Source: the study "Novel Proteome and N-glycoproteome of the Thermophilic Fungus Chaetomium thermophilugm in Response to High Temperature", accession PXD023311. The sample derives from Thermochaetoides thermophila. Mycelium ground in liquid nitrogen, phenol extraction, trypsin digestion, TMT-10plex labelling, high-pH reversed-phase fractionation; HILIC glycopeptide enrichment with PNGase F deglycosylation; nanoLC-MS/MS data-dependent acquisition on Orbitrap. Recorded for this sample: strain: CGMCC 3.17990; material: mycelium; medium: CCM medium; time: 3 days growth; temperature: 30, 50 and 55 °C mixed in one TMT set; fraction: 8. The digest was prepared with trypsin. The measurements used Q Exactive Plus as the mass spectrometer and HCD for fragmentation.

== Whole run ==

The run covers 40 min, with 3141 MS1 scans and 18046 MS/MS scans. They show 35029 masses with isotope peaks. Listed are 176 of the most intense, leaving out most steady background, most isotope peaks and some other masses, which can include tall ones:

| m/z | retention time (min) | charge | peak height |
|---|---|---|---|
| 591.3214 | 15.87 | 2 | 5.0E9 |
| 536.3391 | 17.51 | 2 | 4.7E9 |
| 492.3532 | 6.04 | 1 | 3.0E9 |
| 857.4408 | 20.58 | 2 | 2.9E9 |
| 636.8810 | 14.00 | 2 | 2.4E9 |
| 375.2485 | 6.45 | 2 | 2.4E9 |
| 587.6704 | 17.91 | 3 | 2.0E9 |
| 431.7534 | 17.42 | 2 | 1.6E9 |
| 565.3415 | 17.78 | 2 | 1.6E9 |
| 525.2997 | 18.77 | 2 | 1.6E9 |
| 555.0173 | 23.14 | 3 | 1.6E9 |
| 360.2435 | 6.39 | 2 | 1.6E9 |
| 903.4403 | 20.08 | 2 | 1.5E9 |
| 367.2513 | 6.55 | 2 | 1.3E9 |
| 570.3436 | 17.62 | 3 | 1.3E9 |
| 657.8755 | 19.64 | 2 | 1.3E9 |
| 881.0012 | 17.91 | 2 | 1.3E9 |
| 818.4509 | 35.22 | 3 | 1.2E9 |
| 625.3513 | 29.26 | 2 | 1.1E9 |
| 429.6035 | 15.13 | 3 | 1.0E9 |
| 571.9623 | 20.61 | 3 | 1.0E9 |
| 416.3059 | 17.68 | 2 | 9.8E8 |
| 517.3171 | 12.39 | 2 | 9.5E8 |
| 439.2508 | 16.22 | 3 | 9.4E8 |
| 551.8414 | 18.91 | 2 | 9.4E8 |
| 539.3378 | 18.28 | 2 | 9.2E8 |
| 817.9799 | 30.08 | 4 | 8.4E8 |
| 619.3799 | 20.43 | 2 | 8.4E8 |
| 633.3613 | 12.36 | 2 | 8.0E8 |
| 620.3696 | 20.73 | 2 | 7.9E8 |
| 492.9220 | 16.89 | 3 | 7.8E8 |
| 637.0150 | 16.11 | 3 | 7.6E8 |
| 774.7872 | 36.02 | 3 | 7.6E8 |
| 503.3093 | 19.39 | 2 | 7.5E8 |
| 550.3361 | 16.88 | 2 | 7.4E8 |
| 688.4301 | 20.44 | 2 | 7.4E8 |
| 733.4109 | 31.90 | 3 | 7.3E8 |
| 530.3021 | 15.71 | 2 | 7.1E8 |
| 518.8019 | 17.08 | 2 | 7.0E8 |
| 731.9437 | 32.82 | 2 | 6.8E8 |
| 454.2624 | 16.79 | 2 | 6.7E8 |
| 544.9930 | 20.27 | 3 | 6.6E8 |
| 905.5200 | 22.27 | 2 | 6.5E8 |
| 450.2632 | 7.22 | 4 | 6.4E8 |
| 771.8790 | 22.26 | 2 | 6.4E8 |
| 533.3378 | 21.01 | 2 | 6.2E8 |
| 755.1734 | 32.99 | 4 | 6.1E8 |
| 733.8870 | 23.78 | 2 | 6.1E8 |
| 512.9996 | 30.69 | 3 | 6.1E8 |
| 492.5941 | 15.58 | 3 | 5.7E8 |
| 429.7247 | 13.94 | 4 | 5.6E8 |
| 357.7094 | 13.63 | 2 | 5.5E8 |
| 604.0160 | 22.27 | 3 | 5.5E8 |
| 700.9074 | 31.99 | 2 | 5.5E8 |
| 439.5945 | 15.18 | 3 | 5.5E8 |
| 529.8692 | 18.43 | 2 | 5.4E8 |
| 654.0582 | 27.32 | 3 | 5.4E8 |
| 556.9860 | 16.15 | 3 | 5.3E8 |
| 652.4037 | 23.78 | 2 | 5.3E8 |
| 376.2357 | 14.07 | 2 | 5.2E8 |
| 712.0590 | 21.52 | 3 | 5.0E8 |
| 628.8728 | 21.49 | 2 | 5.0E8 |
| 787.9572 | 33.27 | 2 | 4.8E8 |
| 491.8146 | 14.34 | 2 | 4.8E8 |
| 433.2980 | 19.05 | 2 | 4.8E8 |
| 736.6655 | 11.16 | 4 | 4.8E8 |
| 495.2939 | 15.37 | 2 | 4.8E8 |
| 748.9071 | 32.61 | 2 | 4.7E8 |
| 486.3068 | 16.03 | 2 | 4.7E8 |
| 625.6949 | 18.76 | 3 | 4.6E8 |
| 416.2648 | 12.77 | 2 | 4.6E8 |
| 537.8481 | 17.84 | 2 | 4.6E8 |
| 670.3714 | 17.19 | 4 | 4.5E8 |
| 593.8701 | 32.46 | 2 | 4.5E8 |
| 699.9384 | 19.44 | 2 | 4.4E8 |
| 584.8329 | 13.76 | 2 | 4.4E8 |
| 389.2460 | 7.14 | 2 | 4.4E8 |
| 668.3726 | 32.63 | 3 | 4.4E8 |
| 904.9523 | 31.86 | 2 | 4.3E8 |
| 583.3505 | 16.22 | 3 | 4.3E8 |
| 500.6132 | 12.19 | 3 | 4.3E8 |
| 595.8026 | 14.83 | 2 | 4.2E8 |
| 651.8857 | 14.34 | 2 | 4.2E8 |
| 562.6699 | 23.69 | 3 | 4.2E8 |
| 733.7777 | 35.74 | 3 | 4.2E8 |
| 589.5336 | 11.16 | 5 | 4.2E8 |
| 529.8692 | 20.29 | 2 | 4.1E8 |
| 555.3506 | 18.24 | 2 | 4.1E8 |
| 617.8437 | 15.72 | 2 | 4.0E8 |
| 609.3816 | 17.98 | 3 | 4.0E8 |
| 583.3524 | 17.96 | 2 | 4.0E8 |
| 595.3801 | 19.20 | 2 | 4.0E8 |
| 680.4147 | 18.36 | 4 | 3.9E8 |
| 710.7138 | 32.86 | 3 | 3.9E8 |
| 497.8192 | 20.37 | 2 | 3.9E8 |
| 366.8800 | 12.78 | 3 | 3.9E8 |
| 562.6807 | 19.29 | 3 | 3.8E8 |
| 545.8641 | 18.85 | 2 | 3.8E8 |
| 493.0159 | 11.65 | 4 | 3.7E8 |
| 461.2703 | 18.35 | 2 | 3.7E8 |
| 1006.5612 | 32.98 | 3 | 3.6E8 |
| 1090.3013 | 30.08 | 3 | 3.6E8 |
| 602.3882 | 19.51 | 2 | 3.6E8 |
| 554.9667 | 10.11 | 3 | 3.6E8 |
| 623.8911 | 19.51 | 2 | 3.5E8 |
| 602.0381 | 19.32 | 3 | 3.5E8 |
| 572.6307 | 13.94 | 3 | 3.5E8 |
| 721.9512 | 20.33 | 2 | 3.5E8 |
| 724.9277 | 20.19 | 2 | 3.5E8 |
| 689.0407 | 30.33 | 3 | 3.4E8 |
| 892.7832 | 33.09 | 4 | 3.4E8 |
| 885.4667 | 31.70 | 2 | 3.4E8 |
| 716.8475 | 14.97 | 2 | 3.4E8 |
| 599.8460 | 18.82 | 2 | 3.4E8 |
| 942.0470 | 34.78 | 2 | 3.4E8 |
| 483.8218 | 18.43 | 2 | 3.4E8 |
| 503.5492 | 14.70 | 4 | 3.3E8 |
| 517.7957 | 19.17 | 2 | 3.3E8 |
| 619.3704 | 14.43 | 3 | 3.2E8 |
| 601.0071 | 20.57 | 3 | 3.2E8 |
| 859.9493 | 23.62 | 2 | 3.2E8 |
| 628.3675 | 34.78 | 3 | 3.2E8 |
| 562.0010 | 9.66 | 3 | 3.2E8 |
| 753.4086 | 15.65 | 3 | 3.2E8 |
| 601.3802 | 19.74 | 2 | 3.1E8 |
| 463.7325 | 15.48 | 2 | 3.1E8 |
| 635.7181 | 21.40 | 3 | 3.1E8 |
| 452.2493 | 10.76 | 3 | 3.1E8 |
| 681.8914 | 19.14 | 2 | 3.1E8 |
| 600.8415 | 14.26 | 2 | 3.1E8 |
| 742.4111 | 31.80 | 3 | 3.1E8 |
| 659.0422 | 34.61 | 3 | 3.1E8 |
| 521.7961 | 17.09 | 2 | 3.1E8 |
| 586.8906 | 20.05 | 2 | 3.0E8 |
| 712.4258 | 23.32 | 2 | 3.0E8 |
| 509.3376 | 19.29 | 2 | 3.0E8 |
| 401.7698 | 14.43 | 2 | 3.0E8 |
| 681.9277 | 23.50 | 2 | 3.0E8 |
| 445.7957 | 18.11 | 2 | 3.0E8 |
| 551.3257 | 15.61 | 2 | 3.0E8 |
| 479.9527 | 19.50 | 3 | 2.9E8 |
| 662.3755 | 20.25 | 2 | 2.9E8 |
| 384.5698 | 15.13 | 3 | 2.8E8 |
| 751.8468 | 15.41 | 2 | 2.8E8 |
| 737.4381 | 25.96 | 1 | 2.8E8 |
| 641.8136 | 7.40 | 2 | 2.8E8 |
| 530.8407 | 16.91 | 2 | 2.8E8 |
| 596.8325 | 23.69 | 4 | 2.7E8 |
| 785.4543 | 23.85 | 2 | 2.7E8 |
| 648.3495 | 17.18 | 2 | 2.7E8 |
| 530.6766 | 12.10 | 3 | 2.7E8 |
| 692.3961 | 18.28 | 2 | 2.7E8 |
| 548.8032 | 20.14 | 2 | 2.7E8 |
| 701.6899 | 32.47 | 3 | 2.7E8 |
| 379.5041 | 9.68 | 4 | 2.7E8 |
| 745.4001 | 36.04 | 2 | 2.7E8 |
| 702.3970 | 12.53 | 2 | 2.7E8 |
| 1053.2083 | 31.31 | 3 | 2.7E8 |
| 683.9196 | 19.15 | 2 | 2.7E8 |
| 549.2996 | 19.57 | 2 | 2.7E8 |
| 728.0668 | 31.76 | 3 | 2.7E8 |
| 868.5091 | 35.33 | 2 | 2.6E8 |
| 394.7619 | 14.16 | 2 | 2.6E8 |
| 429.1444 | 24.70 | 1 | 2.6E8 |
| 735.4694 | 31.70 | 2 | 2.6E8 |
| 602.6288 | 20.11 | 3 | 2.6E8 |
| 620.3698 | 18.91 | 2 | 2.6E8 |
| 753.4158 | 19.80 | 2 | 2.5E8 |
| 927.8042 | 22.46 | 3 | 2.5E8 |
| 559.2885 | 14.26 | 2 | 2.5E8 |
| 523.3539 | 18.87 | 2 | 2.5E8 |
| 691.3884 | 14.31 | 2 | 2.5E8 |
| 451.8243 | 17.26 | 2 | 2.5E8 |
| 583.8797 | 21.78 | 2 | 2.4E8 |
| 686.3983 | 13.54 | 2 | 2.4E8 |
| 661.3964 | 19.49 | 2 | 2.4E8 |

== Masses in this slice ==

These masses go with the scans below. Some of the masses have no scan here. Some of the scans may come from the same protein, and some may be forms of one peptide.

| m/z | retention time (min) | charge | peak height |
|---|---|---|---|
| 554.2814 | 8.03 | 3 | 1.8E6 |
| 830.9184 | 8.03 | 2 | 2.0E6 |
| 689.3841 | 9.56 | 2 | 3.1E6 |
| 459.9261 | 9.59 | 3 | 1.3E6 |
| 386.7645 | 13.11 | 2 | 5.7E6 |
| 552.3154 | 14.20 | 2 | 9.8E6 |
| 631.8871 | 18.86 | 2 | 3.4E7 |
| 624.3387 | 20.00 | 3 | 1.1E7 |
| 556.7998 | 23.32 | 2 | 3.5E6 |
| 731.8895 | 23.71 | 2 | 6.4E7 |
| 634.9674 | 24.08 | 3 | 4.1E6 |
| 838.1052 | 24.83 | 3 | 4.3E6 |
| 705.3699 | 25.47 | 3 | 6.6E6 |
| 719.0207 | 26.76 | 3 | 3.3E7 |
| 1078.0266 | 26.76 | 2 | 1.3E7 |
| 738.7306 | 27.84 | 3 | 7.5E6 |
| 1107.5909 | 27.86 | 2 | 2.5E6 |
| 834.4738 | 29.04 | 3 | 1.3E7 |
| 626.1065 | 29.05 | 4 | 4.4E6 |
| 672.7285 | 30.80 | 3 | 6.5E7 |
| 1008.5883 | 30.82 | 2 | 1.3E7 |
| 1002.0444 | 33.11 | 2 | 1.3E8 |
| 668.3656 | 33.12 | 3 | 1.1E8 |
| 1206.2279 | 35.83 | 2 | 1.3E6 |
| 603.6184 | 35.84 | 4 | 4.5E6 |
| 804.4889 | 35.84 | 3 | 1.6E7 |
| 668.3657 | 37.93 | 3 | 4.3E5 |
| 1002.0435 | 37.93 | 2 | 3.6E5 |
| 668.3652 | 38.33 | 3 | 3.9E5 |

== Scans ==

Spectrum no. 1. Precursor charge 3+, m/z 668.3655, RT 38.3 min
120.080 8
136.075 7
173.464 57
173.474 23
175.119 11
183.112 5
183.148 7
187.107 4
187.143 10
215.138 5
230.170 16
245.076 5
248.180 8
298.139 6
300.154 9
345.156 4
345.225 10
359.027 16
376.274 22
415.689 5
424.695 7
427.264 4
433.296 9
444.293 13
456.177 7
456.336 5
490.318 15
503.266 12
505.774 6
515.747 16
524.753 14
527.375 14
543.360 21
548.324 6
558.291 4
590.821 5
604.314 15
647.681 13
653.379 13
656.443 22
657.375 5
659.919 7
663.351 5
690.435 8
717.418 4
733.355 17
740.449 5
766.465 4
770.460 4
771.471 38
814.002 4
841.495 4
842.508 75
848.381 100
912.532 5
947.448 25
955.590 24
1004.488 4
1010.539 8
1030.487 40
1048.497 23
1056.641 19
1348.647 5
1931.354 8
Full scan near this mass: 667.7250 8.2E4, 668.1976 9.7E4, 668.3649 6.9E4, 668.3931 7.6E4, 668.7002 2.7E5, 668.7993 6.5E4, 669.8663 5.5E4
Match: [TMT6plex]-SGETEDVTIADIVVGIR
Certainty: almost certain, 99%
Protein: Enolase (CTHT_0067300, G0SGR6, Chaetomium thermophilum)
Interpreted peaks: 175.119 y1, 345.225 y3, 444.293 y4, 543.360 y5, 656.443 y6, 771.471 y7, 842.508 y8, 955.590 y9, 1056.641 y10, 503.266 b3, 604.314 b4, 733.355 b5, 848.381 b6, 947.448 b7, 1048.497 b8, 427.264 y4-NH3, 1030.487 b8-H2O, 187.143 TI-CO internal, 215.138 TI internal, 245.076 ED internal, 300.154 IAD internal, 230.170 whole tag

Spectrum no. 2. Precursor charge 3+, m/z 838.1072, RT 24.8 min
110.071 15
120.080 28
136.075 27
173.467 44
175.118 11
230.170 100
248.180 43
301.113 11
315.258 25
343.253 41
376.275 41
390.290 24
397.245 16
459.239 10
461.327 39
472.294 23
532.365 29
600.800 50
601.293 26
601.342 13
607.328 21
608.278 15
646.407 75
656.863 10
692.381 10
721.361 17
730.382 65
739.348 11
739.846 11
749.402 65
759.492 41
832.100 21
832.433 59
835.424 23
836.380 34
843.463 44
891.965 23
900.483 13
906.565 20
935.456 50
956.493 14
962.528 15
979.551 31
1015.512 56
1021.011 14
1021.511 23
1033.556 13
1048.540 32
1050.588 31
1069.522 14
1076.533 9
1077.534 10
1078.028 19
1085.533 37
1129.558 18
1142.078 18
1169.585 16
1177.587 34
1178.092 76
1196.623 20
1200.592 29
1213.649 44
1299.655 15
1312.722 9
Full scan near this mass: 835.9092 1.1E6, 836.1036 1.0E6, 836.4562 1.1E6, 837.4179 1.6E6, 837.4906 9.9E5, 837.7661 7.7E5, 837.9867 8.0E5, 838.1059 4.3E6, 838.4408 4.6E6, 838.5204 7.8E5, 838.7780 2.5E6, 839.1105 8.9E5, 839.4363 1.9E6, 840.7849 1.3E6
Match: [TMT6plex]-IEEELGDNAVYAGENFRK[TMT6plex]
Certainty: almost certain, 99%
Protein: Enolase (CTHT_0067300, G0SGR6, Chaetomium thermophilum)
Interpreted peaks: 376.275 y1, 397.245 y4²⁺, 979.551 y6, 1050.588 y7, 1213.649 y8, 607.328 y8²⁺, 1312.722 y9, 656.863 y9²⁺, 692.381 y10²⁺, 749.402 y11²⁺, 835.424 y13²⁺, 891.965 y14²⁺, 956.493 y15²⁺, 1021.011 y16²⁺, 1085.533 y17²⁺, 343.253 b1, 472.294 b2, 601.342 b3, 730.382 b4, 843.463 b5, 900.483 b6, 1015.512 b7, 1129.558 b8, 1200.592 b9, 1299.655 b10, 962.528 y6-NH3, 1033.556 y7-NH3, 1196.623 y8-NH3, 1076.533 y17-H2O²⁺, 315.258 a1, 832.100 parent-H2O³⁺, 832.433 parent-NH3³⁺, 301.113 DNA internal, 120.080 imm(F), 136.075 imm(Y), 230.170 whole tag, 1021.511 y16²⁺ M+1

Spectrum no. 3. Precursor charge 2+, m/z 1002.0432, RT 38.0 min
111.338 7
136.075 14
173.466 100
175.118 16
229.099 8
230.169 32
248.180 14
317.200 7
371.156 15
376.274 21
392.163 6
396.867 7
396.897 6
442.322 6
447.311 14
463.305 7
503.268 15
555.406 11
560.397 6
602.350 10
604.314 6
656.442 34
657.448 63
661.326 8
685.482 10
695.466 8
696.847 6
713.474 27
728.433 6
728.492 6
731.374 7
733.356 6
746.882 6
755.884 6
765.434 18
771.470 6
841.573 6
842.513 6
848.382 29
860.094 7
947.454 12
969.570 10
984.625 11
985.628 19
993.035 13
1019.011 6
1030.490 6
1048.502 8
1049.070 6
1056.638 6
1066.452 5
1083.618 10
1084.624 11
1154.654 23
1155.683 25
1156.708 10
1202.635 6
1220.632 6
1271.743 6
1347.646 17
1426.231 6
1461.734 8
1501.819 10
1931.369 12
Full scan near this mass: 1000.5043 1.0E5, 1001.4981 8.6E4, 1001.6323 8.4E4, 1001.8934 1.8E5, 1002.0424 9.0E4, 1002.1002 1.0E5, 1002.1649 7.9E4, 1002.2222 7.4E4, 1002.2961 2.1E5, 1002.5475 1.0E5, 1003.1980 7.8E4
The same neutral mass as scan 1, at another charge and at about the same time. Recurring here: scan 1's b6, b7, b8, y1, y6, y7, y8 and y10.
Match: [TMT6plex]-SGETEDVTIADIVVGIR
Certainty: almost certain, 99%
Protein: Enolase (CTHT_0067300, G0SGR6, Chaetomium thermophilum)
Interpreted peaks: 175.118 y1, 656.442 y6, 771.470 y7, 842.513 y8, 1056.638 y10, 317.200 b1, 503.268 b3, 604.314 b4, 733.356 b5, 848.382 b6, 947.454 b7, 1048.502 b8, 1347.646 b11, 1030.490 b8-H2O, 993.035 parent-H2O²⁺, 230.169 whole tag

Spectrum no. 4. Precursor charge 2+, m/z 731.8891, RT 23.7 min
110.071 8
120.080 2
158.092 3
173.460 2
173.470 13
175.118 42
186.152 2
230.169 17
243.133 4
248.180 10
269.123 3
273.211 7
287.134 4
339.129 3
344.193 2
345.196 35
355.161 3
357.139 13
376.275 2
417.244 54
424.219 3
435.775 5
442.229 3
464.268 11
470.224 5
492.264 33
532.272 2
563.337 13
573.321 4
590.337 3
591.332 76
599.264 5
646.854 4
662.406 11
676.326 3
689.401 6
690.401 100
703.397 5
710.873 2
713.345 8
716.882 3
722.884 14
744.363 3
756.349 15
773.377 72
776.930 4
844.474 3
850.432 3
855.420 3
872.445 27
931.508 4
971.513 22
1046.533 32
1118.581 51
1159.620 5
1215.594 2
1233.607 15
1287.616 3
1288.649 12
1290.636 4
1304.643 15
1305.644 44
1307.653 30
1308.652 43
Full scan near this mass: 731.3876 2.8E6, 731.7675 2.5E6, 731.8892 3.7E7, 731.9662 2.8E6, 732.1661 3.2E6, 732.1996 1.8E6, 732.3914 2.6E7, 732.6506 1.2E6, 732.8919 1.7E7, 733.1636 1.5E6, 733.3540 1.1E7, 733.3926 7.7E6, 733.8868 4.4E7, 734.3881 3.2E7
Match: [TMT6plex]-DFVVPGSDLER
Certainty: almost certain, 99%
Protein: Ubiquitin carboxyl-terminal hydrolase (CTHT_0032880, G0S5G5, Chaetomium thermophilum)
Interpreted peaks: 175.118 y1, 417.244 y3, 532.272 y4, 676.326 y6, 773.377 y7, 872.445 y8, 971.513 y9, 1118.581 y10, 345.196 b1, 492.264 b2, 591.332 b3, 690.401 b4, 844.474 b6, 931.508 b7, 1046.533 b8, 1159.620 b9, 1288.649 b10, 158.092 y1-NH3, 287.134 y2-NH3, 756.349 y7-NH3, 855.420 y8-NH3, 573.321 b3-H2O, 464.268 a2, 563.337 a3, 662.406 a4, 722.884 parent-H2O²⁺, 243.133 LE internal, 357.139 PGSD internal, 470.224 PGSDL internal, 599.264 PGSDLE internal, 120.080 imm(F), 230.169 whole tag

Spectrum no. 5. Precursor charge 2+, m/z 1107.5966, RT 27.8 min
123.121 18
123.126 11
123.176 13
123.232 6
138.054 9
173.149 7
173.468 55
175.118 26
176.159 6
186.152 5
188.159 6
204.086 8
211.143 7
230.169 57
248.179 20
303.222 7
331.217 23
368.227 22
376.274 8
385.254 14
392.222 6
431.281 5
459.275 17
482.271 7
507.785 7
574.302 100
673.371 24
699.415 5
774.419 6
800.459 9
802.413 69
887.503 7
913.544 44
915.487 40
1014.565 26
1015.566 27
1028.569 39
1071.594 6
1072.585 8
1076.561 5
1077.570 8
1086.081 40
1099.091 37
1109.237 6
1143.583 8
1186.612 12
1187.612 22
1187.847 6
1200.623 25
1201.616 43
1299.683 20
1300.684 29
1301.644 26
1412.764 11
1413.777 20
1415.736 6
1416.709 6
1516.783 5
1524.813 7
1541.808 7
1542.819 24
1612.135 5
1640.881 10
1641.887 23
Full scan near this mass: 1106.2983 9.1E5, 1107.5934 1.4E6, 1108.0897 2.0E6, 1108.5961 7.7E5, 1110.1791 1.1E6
Match: [TMT6plex]-TQDVQ[Deamidated]IVGDDLTVTNPLR
Certainty: almost certain, 99%
Protein: Enolase (CTHT_0067300, G0SGR6, Chaetomium thermophilum)
Interpreted peaks: 175.118 y1, 385.254 y3, 699.415 y6, 800.459 y7, 913.544 y8, 1028.569 y9, 1200.623 y11, 1299.683 y12, 1412.764 y13, 1541.808 y14, 1640.881 y15, 331.217 b1, 459.275 b2, 574.302 b3, 673.371 b4, 802.413 b5, 915.487 b6, 1014.565 b7, 1071.594 b8, 1186.612 b9, 1301.644 b10, 368.227 y3-NH3, 482.271 y4-NH3, 303.222 a1, 431.281 a2, 774.419 a5, 887.503 a6, 211.143 PL internal, 230.169 whole tag, 1015.566 b7 M+1, 1300.684 y12 M+1

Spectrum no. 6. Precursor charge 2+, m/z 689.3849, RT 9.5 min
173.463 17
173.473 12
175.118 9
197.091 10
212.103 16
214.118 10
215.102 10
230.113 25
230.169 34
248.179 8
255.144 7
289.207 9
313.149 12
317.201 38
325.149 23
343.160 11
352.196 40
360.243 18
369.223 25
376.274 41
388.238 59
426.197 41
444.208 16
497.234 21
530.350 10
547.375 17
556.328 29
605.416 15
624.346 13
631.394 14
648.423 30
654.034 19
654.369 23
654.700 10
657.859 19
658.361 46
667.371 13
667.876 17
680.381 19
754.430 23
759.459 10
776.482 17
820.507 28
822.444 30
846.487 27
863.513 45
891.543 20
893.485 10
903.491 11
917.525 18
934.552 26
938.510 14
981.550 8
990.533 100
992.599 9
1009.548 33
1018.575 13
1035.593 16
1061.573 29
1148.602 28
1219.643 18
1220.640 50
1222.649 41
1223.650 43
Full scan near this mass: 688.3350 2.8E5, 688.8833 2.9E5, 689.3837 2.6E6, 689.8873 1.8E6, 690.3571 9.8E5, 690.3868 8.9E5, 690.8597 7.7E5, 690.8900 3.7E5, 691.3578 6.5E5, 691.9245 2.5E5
Match: [TMT6plex]-SAPAPTPSAPPR
Certainty: almost certain, 99%
Protein: Protein transport protein sec16 (CTHT_0067660, G0SGV0, Chaetomium thermophilum)
Interpreted peaks: 175.118 y1, 369.223 y3, 624.346 y6, 822.444 y8, 893.485 y9, 990.533 y10, 1061.573 y11, 317.201 b1, 388.238 b2, 556.328 b4, 754.430 b6, 938.510 b8, 1009.548 b9, 255.144 y2-NH3, 352.196 y3-NH3, 289.207 a1, 360.243 a2, 981.550 a9, 680.381 parent-H2O²⁺, 230.169 whole tag

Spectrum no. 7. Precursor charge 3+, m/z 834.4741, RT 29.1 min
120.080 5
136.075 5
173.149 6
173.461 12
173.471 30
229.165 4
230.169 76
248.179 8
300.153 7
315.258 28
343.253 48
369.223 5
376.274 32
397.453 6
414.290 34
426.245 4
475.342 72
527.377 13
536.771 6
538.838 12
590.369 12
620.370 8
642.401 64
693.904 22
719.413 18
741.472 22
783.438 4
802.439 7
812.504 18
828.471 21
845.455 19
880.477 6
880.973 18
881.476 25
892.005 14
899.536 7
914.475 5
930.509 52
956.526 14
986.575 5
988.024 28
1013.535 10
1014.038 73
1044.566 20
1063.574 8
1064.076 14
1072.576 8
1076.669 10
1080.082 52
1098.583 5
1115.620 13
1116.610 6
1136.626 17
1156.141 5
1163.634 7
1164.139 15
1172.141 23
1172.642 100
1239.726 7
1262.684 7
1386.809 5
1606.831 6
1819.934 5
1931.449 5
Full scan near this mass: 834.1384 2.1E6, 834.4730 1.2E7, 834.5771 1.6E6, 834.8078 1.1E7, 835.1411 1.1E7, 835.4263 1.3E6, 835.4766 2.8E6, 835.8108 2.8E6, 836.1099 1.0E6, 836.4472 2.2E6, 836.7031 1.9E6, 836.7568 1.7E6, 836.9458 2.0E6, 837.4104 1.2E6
Match: [TMT6plex]-IALDVASSEFYK[TMT6plex]EDVK[TMT6plex]
Certainty: almost certain, 99%
Protein: Enolase (CTHT_0067300, G0SGR6, Chaetomium thermophilum)
Interpreted peaks: 376.274 y1, 475.342 y2, 590.369 y3, 719.413 y4, 1076.669 y5, 538.838 y5²⁺, 1239.726 y6, 620.370 y6²⁺, 1386.809 y7, 693.904 y7²⁺, 845.455 y10²⁺, 880.973 y11²⁺, 930.509 y12²⁺, 988.024 y13²⁺, 1044.566 y14²⁺, 1080.082 y15²⁺, 343.253 b1, 414.290 b2, 527.377 b3, 642.401 b4, 741.472 b5, 812.504 b6, 899.536 b7, 986.575 b8, 1115.620 b9, 1262.684 b10, 892.005 b12²⁺, 956.526 b13²⁺, 1014.038 b14²⁺, 1063.574 b15²⁺, 315.258 a1, 828.471 parent-H2O³⁺, 300.153 ALD internal, 120.080 imm(F), 136.075 imm(Y), 230.169 whole tag, 881.476 y11²⁺ M+1, 1064.076 b15²⁺ M+1

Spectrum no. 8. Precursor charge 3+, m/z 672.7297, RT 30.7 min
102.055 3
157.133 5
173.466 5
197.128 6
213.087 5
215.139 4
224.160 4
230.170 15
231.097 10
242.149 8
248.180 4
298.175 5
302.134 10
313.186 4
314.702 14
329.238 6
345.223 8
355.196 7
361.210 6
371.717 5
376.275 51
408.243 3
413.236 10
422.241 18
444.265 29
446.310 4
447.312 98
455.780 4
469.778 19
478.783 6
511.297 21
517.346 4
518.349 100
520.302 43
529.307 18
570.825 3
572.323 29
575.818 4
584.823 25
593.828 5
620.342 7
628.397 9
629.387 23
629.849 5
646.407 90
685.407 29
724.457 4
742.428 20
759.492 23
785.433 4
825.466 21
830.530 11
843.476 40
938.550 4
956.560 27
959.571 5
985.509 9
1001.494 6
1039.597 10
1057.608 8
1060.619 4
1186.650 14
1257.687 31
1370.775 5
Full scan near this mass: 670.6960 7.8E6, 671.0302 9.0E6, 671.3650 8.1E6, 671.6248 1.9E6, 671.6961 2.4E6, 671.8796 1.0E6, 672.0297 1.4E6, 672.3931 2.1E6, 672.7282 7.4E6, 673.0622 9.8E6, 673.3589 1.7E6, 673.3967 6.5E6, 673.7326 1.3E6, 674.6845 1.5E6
Match: [TMT6plex]-VN[Deamidated]QIGTLTEAIQAAK[TMT6plex]
Certainty: almost certain, 99%
Protein: Enolase (CTHT_0067300, G0SGR6, Chaetomium thermophilum)
Interpreted peaks: 376.275 y1, 447.312 y2, 224.160 y2²⁺, 518.349 y3, 646.407 y4, 759.492 y5, 830.530 y6, 959.571 y7, 1060.619 y8, 329.238 b1, 444.265 b2, 572.323 b3, 685.407 b4, 742.428 b5, 843.476 b6, 956.560 b7, 1057.608 b8, 1186.650 b9, 1257.687 b10, 1370.775 b11, 628.397 y4-H2O, 629.387 y4-NH3, 825.466 b6-H2O, 938.550 b7-H2O, 1039.597 b8-H2O, 197.128 TL-H2O internal, 213.087 TE-H2O internal, 215.139 TL internal, 231.097 TE internal, 242.149 QI internal, 302.134 TEA internal, 313.186 AIQ internal, 102.055 imm(E), 230.170 whole tag

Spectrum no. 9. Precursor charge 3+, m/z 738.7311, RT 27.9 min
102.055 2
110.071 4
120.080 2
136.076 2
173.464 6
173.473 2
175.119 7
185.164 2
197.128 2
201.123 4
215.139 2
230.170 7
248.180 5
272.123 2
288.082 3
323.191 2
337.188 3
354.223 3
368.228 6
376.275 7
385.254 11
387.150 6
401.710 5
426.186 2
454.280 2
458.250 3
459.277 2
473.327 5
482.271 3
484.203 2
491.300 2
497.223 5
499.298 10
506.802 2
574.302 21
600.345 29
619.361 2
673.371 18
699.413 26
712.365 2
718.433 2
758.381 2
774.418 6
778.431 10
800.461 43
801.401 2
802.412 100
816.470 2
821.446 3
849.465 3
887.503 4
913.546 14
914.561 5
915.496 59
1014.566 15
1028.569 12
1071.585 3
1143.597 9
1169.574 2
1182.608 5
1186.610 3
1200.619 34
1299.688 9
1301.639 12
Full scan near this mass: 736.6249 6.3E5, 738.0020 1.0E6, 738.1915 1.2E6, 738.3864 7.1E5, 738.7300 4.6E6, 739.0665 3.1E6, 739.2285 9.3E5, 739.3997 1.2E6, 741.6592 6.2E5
Same neutral mass as scan 5, in a different charge state and at about the same time. Recurring here: that scan's y1, y3, y6, y7, y8, y9, y11 and y12.
Match: [TMT6plex]-TQDVQ[Deamidated]IVGDDLTVTNPLR
Certainty: almost certain, 99%
Protein: Enolase (CTHT_0067300, G0SGR6, Chaetomium thermophilum)
Interpreted peaks: 175.119 y1, 385.254 y3, 499.298 y4, 600.345 y5, 699.413 y6, 800.461 y7, 913.546 y8, 1028.569 y9, 1143.597 y10, 1200.619 y11, 1299.688 y12, 459.277 b2, 574.302 b3, 673.371 b4, 802.412 b5, 915.496 b6, 1014.566 b7, 1071.585 b8, 1186.610 b9, 1301.639 b10, 368.228 y3-NH3, 482.271 y4-NH3, 1182.608 y11-H2O, 774.418 a5, 887.503 a6, 197.128 LT-H2O internal, 201.123 TV internal, 215.139 LT internal, 272.123 VGD internal, 288.082 GDD internal, 387.150 VGDD internal, 230.170 whole tag

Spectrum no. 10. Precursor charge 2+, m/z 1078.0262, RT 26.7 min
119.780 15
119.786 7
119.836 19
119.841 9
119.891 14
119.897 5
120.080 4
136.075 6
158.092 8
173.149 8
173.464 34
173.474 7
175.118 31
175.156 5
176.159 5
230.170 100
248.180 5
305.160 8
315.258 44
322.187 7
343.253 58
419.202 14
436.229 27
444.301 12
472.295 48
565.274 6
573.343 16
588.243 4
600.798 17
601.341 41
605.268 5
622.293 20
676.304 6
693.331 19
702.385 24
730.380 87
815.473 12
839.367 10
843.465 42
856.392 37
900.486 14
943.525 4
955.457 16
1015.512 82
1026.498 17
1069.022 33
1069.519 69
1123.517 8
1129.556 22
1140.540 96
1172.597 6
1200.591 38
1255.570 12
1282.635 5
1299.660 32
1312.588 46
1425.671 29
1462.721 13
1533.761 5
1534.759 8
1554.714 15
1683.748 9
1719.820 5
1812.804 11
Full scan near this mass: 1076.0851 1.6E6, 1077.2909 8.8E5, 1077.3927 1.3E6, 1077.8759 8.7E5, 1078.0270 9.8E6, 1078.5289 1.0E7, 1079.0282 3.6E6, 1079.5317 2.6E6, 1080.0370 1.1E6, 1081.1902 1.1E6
Against scan 2, the neutral mass is about 357.26 Da lighter. Recurring here: scan 2's b3, b4, b5, b6, b7, b8, b9 and b10. Shifted by that mass: that scan's y6 to 622.293 (y5 here), y7 to 693.331 (y6 here), y8 to 856.392 (y7 here), y9 to 955.457 (y8 here).
Match: [TMT6plex]-IEEELGDNAVYAGENFR
Certainty: almost certain, 99%
Protein: Enolase (CTHT_0067300, G0SGR6, Chaetomium thermophilum)
Interpreted peaks: 175.118 y1, 322.187 y2, 436.229 y3, 565.274 y4, 622.293 y5, 693.331 y6, 856.392 y7, 955.457 y8, 1026.498 y9, 1140.540 y10, 1255.570 y11, 1312.588 y12, 1425.671 y13, 1554.714 y14, 1683.748 y15, 1812.804 y16, 343.253 b1, 472.295 b2, 601.341 b3, 730.380 b4, 843.465 b5, 900.486 b6, 1015.512 b7, 1129.556 b8, 1200.591 b9, 1299.660 b10, 1462.721 b11, 1533.761 b12, 1719.820 b14, 158.092 y1-NH3, 305.160 y2-NH3, 419.202 y3-NH3, 605.268 y5-NH3, 676.304 y6-NH3, 839.367 y7-NH3, 1123.517 y10-NH3, 1282.635 b10-NH3, 315.258 a1, 444.301 a2, 573.343 a3, 702.385 a4, 815.473 a5, 1172.597 a9, 1069.022 parent-H2O²⁺, 1069.519 parent-NH3²⁺, 120.080 imm(F), 136.075 imm(Y), 230.170 whole tag, 1534.759 b12 M+1

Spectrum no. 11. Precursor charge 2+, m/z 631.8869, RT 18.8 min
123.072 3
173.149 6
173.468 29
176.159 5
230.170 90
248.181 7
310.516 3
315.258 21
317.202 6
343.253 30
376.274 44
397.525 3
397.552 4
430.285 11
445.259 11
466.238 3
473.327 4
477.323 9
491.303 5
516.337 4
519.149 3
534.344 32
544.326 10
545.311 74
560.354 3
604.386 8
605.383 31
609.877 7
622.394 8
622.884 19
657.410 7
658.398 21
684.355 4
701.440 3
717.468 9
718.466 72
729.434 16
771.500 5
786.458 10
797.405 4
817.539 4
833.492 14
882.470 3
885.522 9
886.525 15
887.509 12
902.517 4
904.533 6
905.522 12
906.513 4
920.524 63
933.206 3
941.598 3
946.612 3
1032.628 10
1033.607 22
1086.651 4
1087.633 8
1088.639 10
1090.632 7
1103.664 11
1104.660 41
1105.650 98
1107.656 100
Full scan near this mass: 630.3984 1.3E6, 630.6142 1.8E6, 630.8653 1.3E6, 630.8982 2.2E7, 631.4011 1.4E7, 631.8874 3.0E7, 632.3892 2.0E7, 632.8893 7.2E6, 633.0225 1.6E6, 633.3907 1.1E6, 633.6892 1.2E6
Match: [TMT6plex]-ISDLAGTK[TMT6plex]
Certainty: almost certain, 99%
Protein: Enolase (CTHT_0067300, G0SGR6, Chaetomium thermophilum)
Interpreted peaks: 376.274 y1, 477.323 y2, 534.344 y3, 605.383 y4, 718.466 y5, 833.492 y6, 920.524 y7, 343.253 b1, 430.285 b2, 545.311 b3, 658.398 b4, 729.434 b5, 786.458 b6, 887.509 b7, 516.337 y3-H2O, 701.440 y5-NH3, 902.517 y7-H2O, 315.258 a1, 622.884 parent-H2O²⁺, 230.170 whole tag

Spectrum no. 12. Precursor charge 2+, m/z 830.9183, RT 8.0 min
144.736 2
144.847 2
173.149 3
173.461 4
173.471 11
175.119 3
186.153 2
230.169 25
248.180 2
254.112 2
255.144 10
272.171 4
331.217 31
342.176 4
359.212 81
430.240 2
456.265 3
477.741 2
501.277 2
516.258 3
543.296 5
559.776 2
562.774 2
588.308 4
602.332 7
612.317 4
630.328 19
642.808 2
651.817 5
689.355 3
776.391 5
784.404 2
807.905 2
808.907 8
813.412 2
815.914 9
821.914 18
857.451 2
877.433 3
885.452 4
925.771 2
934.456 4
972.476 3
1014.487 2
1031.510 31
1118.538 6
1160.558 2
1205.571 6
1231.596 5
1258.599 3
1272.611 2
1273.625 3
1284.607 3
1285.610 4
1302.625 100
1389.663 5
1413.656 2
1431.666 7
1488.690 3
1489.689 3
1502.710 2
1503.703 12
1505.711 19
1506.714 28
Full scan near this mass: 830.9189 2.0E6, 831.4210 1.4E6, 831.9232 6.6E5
Match: [TMT6plex]-EPSSPGTSTSAASPR
Certainty: almost certain, 99%
Protein: Protein sip5 (CTHT_0046520, G0S9N4, Chaetomium thermophilum)
Interpreted peaks: 175.119 y1, 272.171 y2, 430.240 y4, 501.277 y5, 588.308 y6, 689.355 y7, 776.391 y8, 877.433 y9, 934.456 y10, 1031.510 y11, 516.258 y11²⁺, 1118.538 y12, 559.776 y12²⁺, 1205.571 y13, 651.817 y14²⁺, 359.212 b1, 456.265 b2, 543.296 b3, 630.328 b4, 784.404 b6, 885.452 b7, 972.476 b8, 1160.558 b10, 1231.596 b11, 1302.625 b12, 1389.663 b13, 255.144 y2-NH3, 342.176 y3-NH3, 1014.487 y11-NH3, 1285.610 y14-NH3, 642.808 y14-H2O²⁺, 612.317 b4-H2O, 331.217 a1, 602.332 a4, 857.451 a7, 821.914 parent-H2O²⁺, 230.169 whole tag

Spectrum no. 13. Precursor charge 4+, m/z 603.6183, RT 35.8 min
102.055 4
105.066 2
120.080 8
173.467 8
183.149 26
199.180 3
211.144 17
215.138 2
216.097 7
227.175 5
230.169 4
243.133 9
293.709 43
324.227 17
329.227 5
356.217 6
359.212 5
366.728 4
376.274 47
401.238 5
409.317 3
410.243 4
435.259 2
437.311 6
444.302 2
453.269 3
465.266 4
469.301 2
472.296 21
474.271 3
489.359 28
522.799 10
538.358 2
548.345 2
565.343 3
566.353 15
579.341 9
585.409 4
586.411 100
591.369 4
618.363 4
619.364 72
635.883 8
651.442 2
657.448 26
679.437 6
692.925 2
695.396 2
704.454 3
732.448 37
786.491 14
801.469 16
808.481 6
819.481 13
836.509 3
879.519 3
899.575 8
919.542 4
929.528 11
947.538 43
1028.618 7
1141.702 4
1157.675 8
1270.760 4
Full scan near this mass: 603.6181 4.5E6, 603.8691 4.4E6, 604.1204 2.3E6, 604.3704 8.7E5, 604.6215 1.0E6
Match: [TMT6plex]-EIFISQPILLELEAPIK[TMT6plex]
Certainty: almost certain, 99%
Protein: Serine/threonine-protein phosphatase (CTHT_0069360, G0SHA9, Chaetomium thermophilum)
Interpreted peaks: 376.274 y1, 489.359 y2, 586.411 y3, 293.709 y3²⁺, 657.448 y4, 329.227 y4²⁺, 786.491 y5, 899.575 y6, 1028.618 y7, 1141.702 y8, 359.212 b1, 472.296 b2, 619.364 b3, 732.448 b4, 819.481 b5, 947.538 b6, 1157.675 b8, 1270.760 b9, 801.469 b5-H2O, 929.528 b6-H2O, 444.302 a2, 591.369 a3, 704.454 a4, 919.542 a6, 183.149 PI-CO internal, 199.180 IL-CO internal, 211.144 PI internal, 215.138 LE-CO internal, 216.097 SQ internal, 227.175 IL internal, 243.133 LE internal, 324.227 PIL internal, 356.217 LLE internal, 437.311 PILL internal, 469.301 ILLE internal, 566.353 PILLE internal, 679.437 PILLEL internal, 102.055 imm(E), 120.080 imm(F), 230.169 whole tag

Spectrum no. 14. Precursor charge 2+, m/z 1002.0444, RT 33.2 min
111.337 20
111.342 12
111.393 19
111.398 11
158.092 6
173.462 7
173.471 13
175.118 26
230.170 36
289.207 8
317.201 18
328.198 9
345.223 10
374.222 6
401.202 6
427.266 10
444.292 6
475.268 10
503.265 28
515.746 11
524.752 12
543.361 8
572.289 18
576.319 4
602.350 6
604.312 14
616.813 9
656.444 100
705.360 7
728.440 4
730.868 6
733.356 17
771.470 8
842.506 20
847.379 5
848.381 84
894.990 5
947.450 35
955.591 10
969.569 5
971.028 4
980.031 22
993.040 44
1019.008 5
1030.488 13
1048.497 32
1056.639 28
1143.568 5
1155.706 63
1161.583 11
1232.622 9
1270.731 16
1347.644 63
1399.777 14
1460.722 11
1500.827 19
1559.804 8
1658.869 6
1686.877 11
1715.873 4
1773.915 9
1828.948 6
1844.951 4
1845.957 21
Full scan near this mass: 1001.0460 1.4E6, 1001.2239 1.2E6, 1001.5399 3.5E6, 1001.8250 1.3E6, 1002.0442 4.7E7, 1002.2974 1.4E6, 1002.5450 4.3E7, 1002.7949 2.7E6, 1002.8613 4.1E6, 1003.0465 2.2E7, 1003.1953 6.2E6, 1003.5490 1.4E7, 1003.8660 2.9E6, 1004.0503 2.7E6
The same neutral mass as scan 1, at another charge, but 5 min earlier. Recurring here: that scan's y3, y4, y5, y6, y7, y8, y9 and y10.
Match: [TMT6plex]-SGETEDVTIADIVVGIR
Certainty: almost certain, 99%
Protein: Enolase (CTHT_0067300, G0SGR6, Chaetomium thermophilum)
Interpreted peaks: 175.118 y1, 345.223 y3, 444.292 y4, 543.361 y5, 656.444 y6, 771.470 y7, 842.506 y8, 955.591 y9, 1056.639 y10, 1155.706 y11, 1270.731 y12, 1399.777 y13, 1500.827 y14, 1686.877 y16, 317.201 b1, 374.222 b2, 503.265 b3, 604.312 b4, 733.356 b5, 848.381 b6, 947.450 b7, 1048.497 b8, 1161.583 b9, 1232.622 b10, 1347.644 b11, 1460.722 b12, 1559.804 b13, 1658.869 b14, 1715.873 b15, 158.092 y1-NH3, 328.198 y3-NH3, 427.266 y4-NH3, 1030.488 b8-H2O, 1143.568 b9-H2O, 289.207 a1, 475.268 a3, 576.319 a4, 705.360 a5, 993.040 parent-H2O²⁺, 401.202 TIAD internal, 230.170 whole tag

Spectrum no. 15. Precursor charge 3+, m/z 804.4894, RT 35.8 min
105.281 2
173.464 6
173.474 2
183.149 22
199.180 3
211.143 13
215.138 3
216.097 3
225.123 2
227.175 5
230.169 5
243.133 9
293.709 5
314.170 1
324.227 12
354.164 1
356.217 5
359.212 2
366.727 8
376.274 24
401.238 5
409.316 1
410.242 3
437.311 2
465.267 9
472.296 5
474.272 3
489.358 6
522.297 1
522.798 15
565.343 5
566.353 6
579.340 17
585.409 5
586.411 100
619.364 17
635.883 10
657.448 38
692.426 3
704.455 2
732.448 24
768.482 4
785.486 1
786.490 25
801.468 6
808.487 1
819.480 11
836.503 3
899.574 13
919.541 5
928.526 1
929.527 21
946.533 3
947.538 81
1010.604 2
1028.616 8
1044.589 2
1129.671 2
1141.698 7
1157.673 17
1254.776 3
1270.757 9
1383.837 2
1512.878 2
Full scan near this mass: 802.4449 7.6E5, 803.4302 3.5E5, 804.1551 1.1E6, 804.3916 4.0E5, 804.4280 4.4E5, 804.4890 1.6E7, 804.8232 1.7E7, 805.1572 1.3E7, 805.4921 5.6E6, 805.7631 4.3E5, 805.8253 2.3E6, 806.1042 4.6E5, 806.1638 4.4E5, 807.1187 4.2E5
Same neutral mass as scan 13, in a different charge state and at about the same time. The peaks in common include that scan's y2, y3, y3²⁺, y4, y5, y6, y7 and y8.
Match: [TMT6plex]-EIFISQPILLELEAPIK[TMT6plex]
Certainty: almost certain, 99%
Protein: Serine/threonine-protein phosphatase (CTHT_0069360, G0SHA9, Chaetomium thermophilum)
Interpreted peaks: 376.274 y1, 489.358 y2, 586.411 y3, 293.709 y3²⁺, 657.448 y4, 786.490 y5, 899.574 y6, 1028.616 y7, 1141.698 y8, 1254.776 y9, 359.212 b1, 472.296 b2, 619.364 b3, 732.448 b4, 819.480 b5, 947.538 b6, 1044.589 b7, 1157.673 b8, 1270.757 b9, 1383.837 b10, 1512.878 b11, 768.482 y5-H2O, 1010.604 y7-H2O, 801.468 b5-H2O, 929.527 b6-H2O, 704.455 a4, 919.541 a6, 1129.671 a8, 183.149 PI-CO internal, 199.180 IL-CO internal, 211.143 PI internal, 215.138 LE-CO internal, 216.097 SQ internal, 225.123 LE-H2O internal, 227.175 IL internal, 243.133 LE internal, 314.170 LEA internal, 324.227 PIL internal, 356.217 LLE internal, 437.311 PILL internal, 566.353 PILLE internal, 230.169 whole tag

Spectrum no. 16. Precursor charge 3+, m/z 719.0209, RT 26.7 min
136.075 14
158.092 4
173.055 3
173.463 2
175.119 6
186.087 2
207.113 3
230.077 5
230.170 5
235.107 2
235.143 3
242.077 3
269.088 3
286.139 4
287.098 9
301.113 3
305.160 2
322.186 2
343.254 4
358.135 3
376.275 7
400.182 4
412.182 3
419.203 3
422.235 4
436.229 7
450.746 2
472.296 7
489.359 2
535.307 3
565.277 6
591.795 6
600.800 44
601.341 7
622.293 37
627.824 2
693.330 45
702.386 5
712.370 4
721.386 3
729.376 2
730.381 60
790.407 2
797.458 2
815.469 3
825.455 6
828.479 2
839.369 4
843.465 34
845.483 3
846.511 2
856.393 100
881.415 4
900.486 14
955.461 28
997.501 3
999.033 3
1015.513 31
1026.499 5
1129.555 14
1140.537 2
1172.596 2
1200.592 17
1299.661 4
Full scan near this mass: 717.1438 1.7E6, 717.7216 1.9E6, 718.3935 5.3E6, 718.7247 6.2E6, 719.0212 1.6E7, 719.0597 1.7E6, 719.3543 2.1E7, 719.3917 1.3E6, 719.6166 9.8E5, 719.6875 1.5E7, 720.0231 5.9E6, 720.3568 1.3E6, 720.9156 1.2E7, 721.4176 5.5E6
Same neutral mass as scan 10, in a different charge state and at about the same time. The peaks in common include that scan's y3, y4, y5, y6, y7, y8, y9 and y10.
Match: [TMT6plex]-IEEELGDNAVYAGENFR
Certainty: almost certain, 99%
Protein: Enolase (CTHT_0067300, G0SGR6, Chaetomium thermophilum)
Interpreted peaks: 175.119 y1, 322.186 y2, 436.229 y3, 565.277 y4, 622.293 y5, 693.330 y6, 856.393 y7, 955.461 y8, 1026.499 y9, 1140.537 y10, 343.254 b1, 472.296 b2, 601.341 b3, 730.381 b4, 843.465 b5, 900.486 b6, 1015.513 b7, 1129.555 b8, 1200.592 b9, 1299.661 b10, 158.092 y1-NH3, 305.160 y2-NH3, 419.203 y3-NH3, 839.369 y7-NH3, 712.370 b4-H2O, 825.455 b5-H2O, 997.501 b7-H2O, 702.386 a4, 815.469 a5, 1172.596 a9, 173.055 GD internal, 186.087 NA internal, 207.113 YA-CO internal, 230.077 DN internal, 235.107 YA internal, 286.139 LGD internal, 287.098 GDN internal, 301.113 DNA internal, 358.135 GDNA internal, 400.182 LGDN internal, 136.075 imm(Y), 230.170 whole tag

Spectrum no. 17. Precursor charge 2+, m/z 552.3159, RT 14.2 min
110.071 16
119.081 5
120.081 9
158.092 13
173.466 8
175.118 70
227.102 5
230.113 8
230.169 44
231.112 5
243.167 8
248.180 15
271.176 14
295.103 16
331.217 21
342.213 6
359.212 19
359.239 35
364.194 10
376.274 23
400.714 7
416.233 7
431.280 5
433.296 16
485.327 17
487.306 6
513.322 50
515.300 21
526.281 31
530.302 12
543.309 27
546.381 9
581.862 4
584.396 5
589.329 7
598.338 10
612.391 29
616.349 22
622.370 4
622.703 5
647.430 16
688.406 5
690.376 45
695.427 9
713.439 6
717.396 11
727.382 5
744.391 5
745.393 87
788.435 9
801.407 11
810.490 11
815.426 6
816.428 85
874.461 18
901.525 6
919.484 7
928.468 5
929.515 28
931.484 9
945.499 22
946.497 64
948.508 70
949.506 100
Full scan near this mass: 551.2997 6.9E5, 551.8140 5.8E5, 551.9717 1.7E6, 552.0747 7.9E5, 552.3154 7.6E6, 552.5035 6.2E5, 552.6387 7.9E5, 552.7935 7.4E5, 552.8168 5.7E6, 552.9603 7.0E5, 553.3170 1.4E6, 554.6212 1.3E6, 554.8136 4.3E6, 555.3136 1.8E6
Match: [TMT6plex]-EGVTEALR
Certainty: almost certain, 99%
Protein: Putative peroxisomal membrane protein (CTHT_0007200, G0RYM3, Chaetomium thermophilum)
Interpreted peaks: 175.118 y1, 359.239 y3, 589.329 y5, 359.212 b1, 416.233 b2, 515.300 b3, 616.349 b4, 745.393 b5, 816.428 b6, 929.515 b7, 158.092 y1-NH3, 271.176 y2-NH3, 342.213 y3-NH3, 598.338 b4-H2O, 727.382 b5-H2O, 331.217 a1, 487.306 a3, 717.396 a5, 788.435 a6, 543.309 parent-H2O²⁺, 230.169 whole tag

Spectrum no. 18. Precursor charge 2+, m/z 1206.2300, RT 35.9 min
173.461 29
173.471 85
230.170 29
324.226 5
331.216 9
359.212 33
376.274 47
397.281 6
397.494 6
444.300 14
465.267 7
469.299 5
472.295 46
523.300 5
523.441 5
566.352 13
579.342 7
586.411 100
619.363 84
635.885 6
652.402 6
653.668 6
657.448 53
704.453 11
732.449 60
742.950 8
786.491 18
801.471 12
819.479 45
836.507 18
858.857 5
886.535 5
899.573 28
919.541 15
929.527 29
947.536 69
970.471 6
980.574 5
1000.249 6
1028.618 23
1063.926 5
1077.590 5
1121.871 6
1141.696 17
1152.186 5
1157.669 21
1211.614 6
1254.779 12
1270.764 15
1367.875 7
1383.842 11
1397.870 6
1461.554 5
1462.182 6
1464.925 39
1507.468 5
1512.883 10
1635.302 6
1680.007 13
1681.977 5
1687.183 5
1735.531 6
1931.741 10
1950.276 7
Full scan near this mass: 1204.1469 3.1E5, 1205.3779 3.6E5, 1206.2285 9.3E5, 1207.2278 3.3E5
The same neutral mass as scan 15, in a different charge state and at about the same time. Recurring here: scan 15's y1, y3, y4, y5, y6, y7, y8 and y9.
Match: [TMT6plex]-EIFISQPILLELEAPIK[TMT6plex]
Certainty: almost certain, 99%
Protein: Serine/threonine-protein phosphatase (CTHT_0069360, G0SHA9, Chaetomium thermophilum)
Interpreted peaks: 376.274 y1, 586.411 y3, 657.448 y4, 786.491 y5, 899.573 y6, 1028.618 y7, 1141.696 y8, 1254.779 y9, 1367.875 y10, 1464.925 y11, 1680.007 y13, 359.212 b1, 472.295 b2, 619.363 b3, 732.449 b4, 819.479 b5, 947.536 b6, 1157.669 b8, 1270.764 b9, 1383.842 b10, 1512.883 b11, 801.471 b5-H2O, 929.527 b6-H2O, 331.216 a1, 444.300 a2, 704.453 a4, 919.541 a6, 324.226 PIL internal, 469.299 ILLE internal, 566.352 PILLE internal, 230.170 whole tag

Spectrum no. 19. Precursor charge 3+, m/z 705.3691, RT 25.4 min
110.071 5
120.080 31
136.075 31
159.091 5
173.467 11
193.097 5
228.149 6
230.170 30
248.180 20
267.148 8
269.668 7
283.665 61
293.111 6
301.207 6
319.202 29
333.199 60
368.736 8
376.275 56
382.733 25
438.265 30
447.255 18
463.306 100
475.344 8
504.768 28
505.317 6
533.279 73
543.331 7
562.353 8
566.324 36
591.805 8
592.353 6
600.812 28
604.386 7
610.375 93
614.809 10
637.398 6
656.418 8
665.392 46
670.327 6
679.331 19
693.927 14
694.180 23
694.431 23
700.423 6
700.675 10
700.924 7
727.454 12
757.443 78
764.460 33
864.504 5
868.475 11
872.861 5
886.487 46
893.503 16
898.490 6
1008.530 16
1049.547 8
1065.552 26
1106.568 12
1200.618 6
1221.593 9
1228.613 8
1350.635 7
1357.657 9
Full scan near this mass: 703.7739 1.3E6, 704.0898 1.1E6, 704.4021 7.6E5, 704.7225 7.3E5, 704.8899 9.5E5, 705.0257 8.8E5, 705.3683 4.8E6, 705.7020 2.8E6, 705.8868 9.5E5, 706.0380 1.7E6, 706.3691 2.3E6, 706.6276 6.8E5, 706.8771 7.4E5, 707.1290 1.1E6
Match: [TMT6plex]-AHQVVEDGYEFFSK[TMT6plex]
Certainty: almost certain, 99%
Protein: Serine/threonine-protein phosphatase (CTHT_0069360, G0SHA9, Chaetomium thermophilum)
Interpreted peaks: 376.275 y1, 463.306 y2, 610.375 y3, 757.443 y4, 886.487 y5, 1049.547 y6, 1106.568 y7, 1221.593 y8, 1350.635 y9, 301.207 b1, 438.265 b2, 566.324 b3, 283.665 b3²⁺, 665.392 b4, 333.199 b4²⁺, 764.460 b5, 382.733 b5²⁺, 893.503 b6, 447.255 b6²⁺, 1008.530 b7, 504.768 b7²⁺, 1065.552 b8, 533.279 b8²⁺, 1228.613 b9, 614.809 b9²⁺, 1357.657 b10, 679.331 b10²⁺, 868.475 y5-H2O, 670.327 b10-H2O²⁺, 637.398 a4, 1200.618 a9, 293.111 YE internal, 110.071 imm(H), 120.080 imm(F), 136.075 imm(Y), 230.170 whole tag

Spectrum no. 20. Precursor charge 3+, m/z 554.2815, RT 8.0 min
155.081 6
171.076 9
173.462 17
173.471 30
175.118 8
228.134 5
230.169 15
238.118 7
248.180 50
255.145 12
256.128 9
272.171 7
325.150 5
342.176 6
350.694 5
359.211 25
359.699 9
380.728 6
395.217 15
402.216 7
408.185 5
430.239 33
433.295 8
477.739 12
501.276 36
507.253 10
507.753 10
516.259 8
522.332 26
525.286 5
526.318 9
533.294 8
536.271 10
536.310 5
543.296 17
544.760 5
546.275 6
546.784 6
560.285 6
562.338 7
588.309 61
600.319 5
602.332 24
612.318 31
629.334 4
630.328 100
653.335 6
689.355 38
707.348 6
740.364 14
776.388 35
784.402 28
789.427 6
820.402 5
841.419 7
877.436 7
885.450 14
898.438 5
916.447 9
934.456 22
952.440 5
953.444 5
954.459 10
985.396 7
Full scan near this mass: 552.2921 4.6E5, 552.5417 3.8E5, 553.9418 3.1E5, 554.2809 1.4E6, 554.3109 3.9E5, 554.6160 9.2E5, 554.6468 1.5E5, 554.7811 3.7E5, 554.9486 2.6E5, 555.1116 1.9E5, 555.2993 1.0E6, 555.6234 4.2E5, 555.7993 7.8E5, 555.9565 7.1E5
The same neutral mass as scan 12, at another charge and at about the same time. The peaks in common include scan 12's y4, y5, y6, y7, y8, y9, y10 and y11²⁺.
Match: [TMT6plex]-EPSSPGTSTSAASPR
Certainty: almost certain, 99%
Protein: Protein sip5 (CTHT_0046520, G0S9N4, Chaetomium thermophilum)
Interpreted peaks: 175.118 y1, 272.171 y2, 430.239 y4, 501.276 y5, 588.309 y6, 689.355 y7, 776.388 y8, 877.436 y9, 934.456 y10, 516.259 y11²⁺, 359.211 b1, 543.296 b3, 630.328 b4, 784.402 b6, 885.450 b7, 255.145 y2-NH3, 342.176 y3-NH3, 916.447 y10-H2O, 507.253 y11-H2O²⁺, 525.286 b3-H2O, 612.318 b4-H2O, 602.332 a4, 155.081 PG internal, 238.118 PGT-H2O internal, 256.128 PGT internal, 230.169 whole tag, 507.753 y11-H2O²⁺ M+1

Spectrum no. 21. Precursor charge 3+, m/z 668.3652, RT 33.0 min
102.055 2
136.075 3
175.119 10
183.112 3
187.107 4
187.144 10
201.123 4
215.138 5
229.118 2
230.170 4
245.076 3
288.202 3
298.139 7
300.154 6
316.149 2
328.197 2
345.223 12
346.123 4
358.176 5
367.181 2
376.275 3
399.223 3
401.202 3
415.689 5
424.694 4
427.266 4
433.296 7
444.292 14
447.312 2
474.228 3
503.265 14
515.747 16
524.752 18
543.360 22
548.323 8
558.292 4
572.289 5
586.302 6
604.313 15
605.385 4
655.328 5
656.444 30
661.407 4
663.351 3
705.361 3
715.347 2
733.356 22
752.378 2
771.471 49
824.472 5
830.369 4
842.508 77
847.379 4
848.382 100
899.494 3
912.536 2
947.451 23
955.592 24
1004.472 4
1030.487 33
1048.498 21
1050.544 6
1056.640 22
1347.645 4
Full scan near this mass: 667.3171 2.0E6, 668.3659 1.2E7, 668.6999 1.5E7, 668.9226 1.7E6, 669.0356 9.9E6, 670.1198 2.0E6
The same neutral mass as scan 14, at another charge and at about the same time. The peaks in common include scan 14's y3, y4, y5, y6, y7, y8, y9 and y10.
Match: [TMT6plex]-SGETEDVTIADIVVGIR
Certainty: almost certain, 99%
Protein: Enolase (CTHT_0067300, G0SGR6, Chaetomium thermophilum)
Interpreted peaks: 175.119 y1, 288.202 y2, 345.223 y3, 444.292 y4, 543.360 y5, 656.444 y6, 771.471 y7, 842.508 y8, 955.592 y9, 1056.640 y10, 503.265 b3, 604.313 b4, 733.356 b5, 848.382 b6, 947.451 b7, 1048.498 b8, 1347.645 b11, 328.197 y3-NH3, 427.266 y4-NH3, 586.302 b4-H2O, 715.347 b5-H2O, 830.369 b6-H2O, 1030.487 b8-H2O, 705.361 a5, 183.112 VT-H2O internal, 187.144 TI-CO internal, 201.123 VT internal, 215.138 TI internal, 229.118 DI internal, 245.076 ED internal, 298.139 DVT-H2O internal, 300.154 IAD internal, 316.149 DVT internal, 346.123 TED internal, 399.223 ADIV internal, 401.202 TIAD internal, 102.055 imm(E), 230.170 whole tag

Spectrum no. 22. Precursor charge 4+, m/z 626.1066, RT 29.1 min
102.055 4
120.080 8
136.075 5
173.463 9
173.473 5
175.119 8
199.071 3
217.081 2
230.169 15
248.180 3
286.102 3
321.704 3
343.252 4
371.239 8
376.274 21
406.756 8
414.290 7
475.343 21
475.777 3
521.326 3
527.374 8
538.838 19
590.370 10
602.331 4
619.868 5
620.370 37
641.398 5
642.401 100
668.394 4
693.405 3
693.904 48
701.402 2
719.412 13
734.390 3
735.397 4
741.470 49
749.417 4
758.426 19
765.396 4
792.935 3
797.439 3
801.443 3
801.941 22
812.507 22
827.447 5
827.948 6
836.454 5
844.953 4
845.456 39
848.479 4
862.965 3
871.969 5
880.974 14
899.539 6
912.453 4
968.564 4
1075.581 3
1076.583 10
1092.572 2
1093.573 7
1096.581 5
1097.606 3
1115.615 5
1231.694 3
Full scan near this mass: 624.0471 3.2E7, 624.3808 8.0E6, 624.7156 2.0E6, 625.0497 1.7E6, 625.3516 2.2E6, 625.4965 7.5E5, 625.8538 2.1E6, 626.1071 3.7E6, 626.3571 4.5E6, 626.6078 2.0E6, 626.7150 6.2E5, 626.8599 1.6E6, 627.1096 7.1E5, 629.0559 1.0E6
The same neutral mass as scan 7, at another charge and at about the same time. Shared peaks include scan 7's y2, y3, y4, y5²⁺, y6²⁺, y7²⁺, y10²⁺ and y11²⁺.
Match: [TMT6plex]-IALDVASSEFYK[TMT6plex]EDVK[TMT6plex]
Certainty: almost certain, 99%
Protein: Enolase (CTHT_0067300, G0SGR6, Chaetomium thermophilum)
Interpreted peaks: 376.274 y1, 475.343 y2, 590.370 y3, 719.412 y4, 538.838 y5²⁺, 620.370 y6²⁺, 693.904 y7²⁺, 758.426 y8²⁺, 801.941 y9²⁺, 845.456 y10²⁺, 880.974 y11²⁺, 343.252 b1, 414.290 b2, 527.374 b3, 642.401 b4, 741.470 b5, 812.507 b6, 899.539 b7, 1115.615 b9, 701.402 y4-H2O, 749.417 y8-H2O²⁺, 792.935 y9-H2O²⁺, 836.454 y10-H2O²⁺, 871.969 y11-H2O²⁺, 968.564 b8-H2O, 1097.606 b9-H2O, 199.071 SE-H2O internal, 217.081 SE internal, 521.326 YK[TMT6plex] internal, 602.331 K[TMT6plex]ED internal, 668.394 FYK[TMT6plex] internal, 765.396 YK[TMT6plex]ED internal, 797.439 EFYK[TMT6plex] internal, 102.055 imm(E), 120.080 imm(F), 136.075 imm(Y), 230.169 whole tag

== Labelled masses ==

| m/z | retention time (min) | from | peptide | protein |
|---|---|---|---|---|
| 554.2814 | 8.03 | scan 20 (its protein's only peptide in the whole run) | [TMT6plex]-EPSSPGTSTSAASPR | Protein sip5 (G0S9N4) (rests on one peptide) |
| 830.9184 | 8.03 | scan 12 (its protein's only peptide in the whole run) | [TMT6plex]-EPSSPGTSTSAASPR | Protein sip5 (G0S9N4) (rests on one peptide) |
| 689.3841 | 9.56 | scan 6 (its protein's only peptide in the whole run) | [TMT6plex]-SAPAPTPSAPPR | Protein transport protein sec16 (G0SGV0) (rests on one peptide) |
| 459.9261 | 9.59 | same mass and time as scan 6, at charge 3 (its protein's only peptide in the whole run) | [TMT6plex]-SAPAPTPSAPPR | Protein transport protein sec16 (G0SGV0) (rests on one peptide) |
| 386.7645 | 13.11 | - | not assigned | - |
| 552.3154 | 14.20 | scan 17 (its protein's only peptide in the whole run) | [TMT6plex]-EGVTEALR | Putative peroxisomal membrane protein (G0RYM3) (rests on one peptide) |
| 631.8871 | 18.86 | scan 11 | [TMT6plex]-ISDLAGTK[TMT6plex] | Enolase (G0SGR6) |
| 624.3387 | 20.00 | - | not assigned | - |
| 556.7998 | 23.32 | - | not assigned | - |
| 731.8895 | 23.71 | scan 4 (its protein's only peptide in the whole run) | [TMT6plex]-DFVVPGSDLER | Ubiquitin carboxyl-terminal hydrolase (G0S5G5) (rests on one peptide) |
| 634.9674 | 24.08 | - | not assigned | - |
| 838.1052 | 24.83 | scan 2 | [TMT6plex]-IEEELGDNAVYAGENFRK[TMT6plex] | Enolase (G0SGR6) |
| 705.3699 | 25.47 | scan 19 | [TMT6plex]-AHQVVEDGYEFFSK[TMT6plex] | Serine/threonine-protein phosphatase (G0SHA9) |
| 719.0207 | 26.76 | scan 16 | [TMT6plex]-IEEELGDNAVYAGENFR | Enolase (G0SGR6) |
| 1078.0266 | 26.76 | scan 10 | [TMT6plex]-IEEELGDNAVYAGENFR | Enolase (G0SGR6) |
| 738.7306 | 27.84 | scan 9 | [TMT6plex]-TQDVQ[Deamidated]IVGDDLTVTNPLR | Enolase (G0SGR6) |
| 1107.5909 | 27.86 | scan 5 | [TMT6plex]-TQDVQ[Deamidated]IVGDDLTVTNPLR | Enolase (G0SGR6) |
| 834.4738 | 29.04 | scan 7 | [TMT6plex]-IALDVASSEFYK[TMT6plex]EDVK[TMT6plex] | Enolase (G0SGR6) |
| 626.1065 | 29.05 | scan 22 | [TMT6plex]-IALDVASSEFYK[TMT6plex]EDVK[TMT6plex] | Enolase (G0SGR6) |
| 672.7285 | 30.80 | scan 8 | [TMT6plex]-VN[Deamidated]QIGTLTEAIQAAK[TMT6plex] | Enolase (G0SGR6) |
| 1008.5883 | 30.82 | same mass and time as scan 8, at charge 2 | [TMT6plex]-VN[Deamidated]QIGTLTEAIQAAK[TMT6plex] | Enolase (G0SGR6) |
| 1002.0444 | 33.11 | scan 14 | [TMT6plex]-SGETEDVTIADIVVGIR | Enolase (G0SGR6) |
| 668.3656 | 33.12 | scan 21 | [TMT6plex]-SGETEDVTIADIVVGIR | Enolase (G0SGR6) |
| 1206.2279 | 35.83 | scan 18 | [TMT6plex]-EIFISQPILLELEAPIK[TMT6plex] | Serine/threonine-protein phosphatase (G0SHA9) |
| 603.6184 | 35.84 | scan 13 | [TMT6plex]-EIFISQPILLELEAPIK[TMT6plex] | Serine/threonine-protein phosphatase (G0SHA9) |
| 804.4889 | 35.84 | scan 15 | [TMT6plex]-EIFISQPILLELEAPIK[TMT6plex] | Serine/threonine-protein phosphatase (G0SHA9) |
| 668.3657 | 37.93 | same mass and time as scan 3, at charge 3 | [TMT6plex]-SGETEDVTIADIVVGIR | Enolase (G0SGR6) |
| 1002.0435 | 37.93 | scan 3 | [TMT6plex]-SGETEDVTIADIVVGIR | Enolase (G0SGR6) |
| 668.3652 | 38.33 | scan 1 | [TMT6plex]-SGETEDVTIADIVVGIR | Enolase (G0SGR6) |

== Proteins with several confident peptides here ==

- Scans 1, 2, 3, 5, 7, 8, 9, 10, 11, 14, 16, 21 and 22: 7 peptides of Enolase (CTHT_0067300, G0SGR6, Chaetomium thermophilum). These scans cover residues 134-141, 243-258, 314-331, 348-362, 377-393 and 417-434 of its 438 residues.
- Scans 13, 15, 18 and 19: 2 peptides of Serine/threonine-protein phosphatase (CTHT_0069360, G0SHA9, Chaetomium thermophilum). These scans cover residues 44-60 and 247-260 of its 323 residues.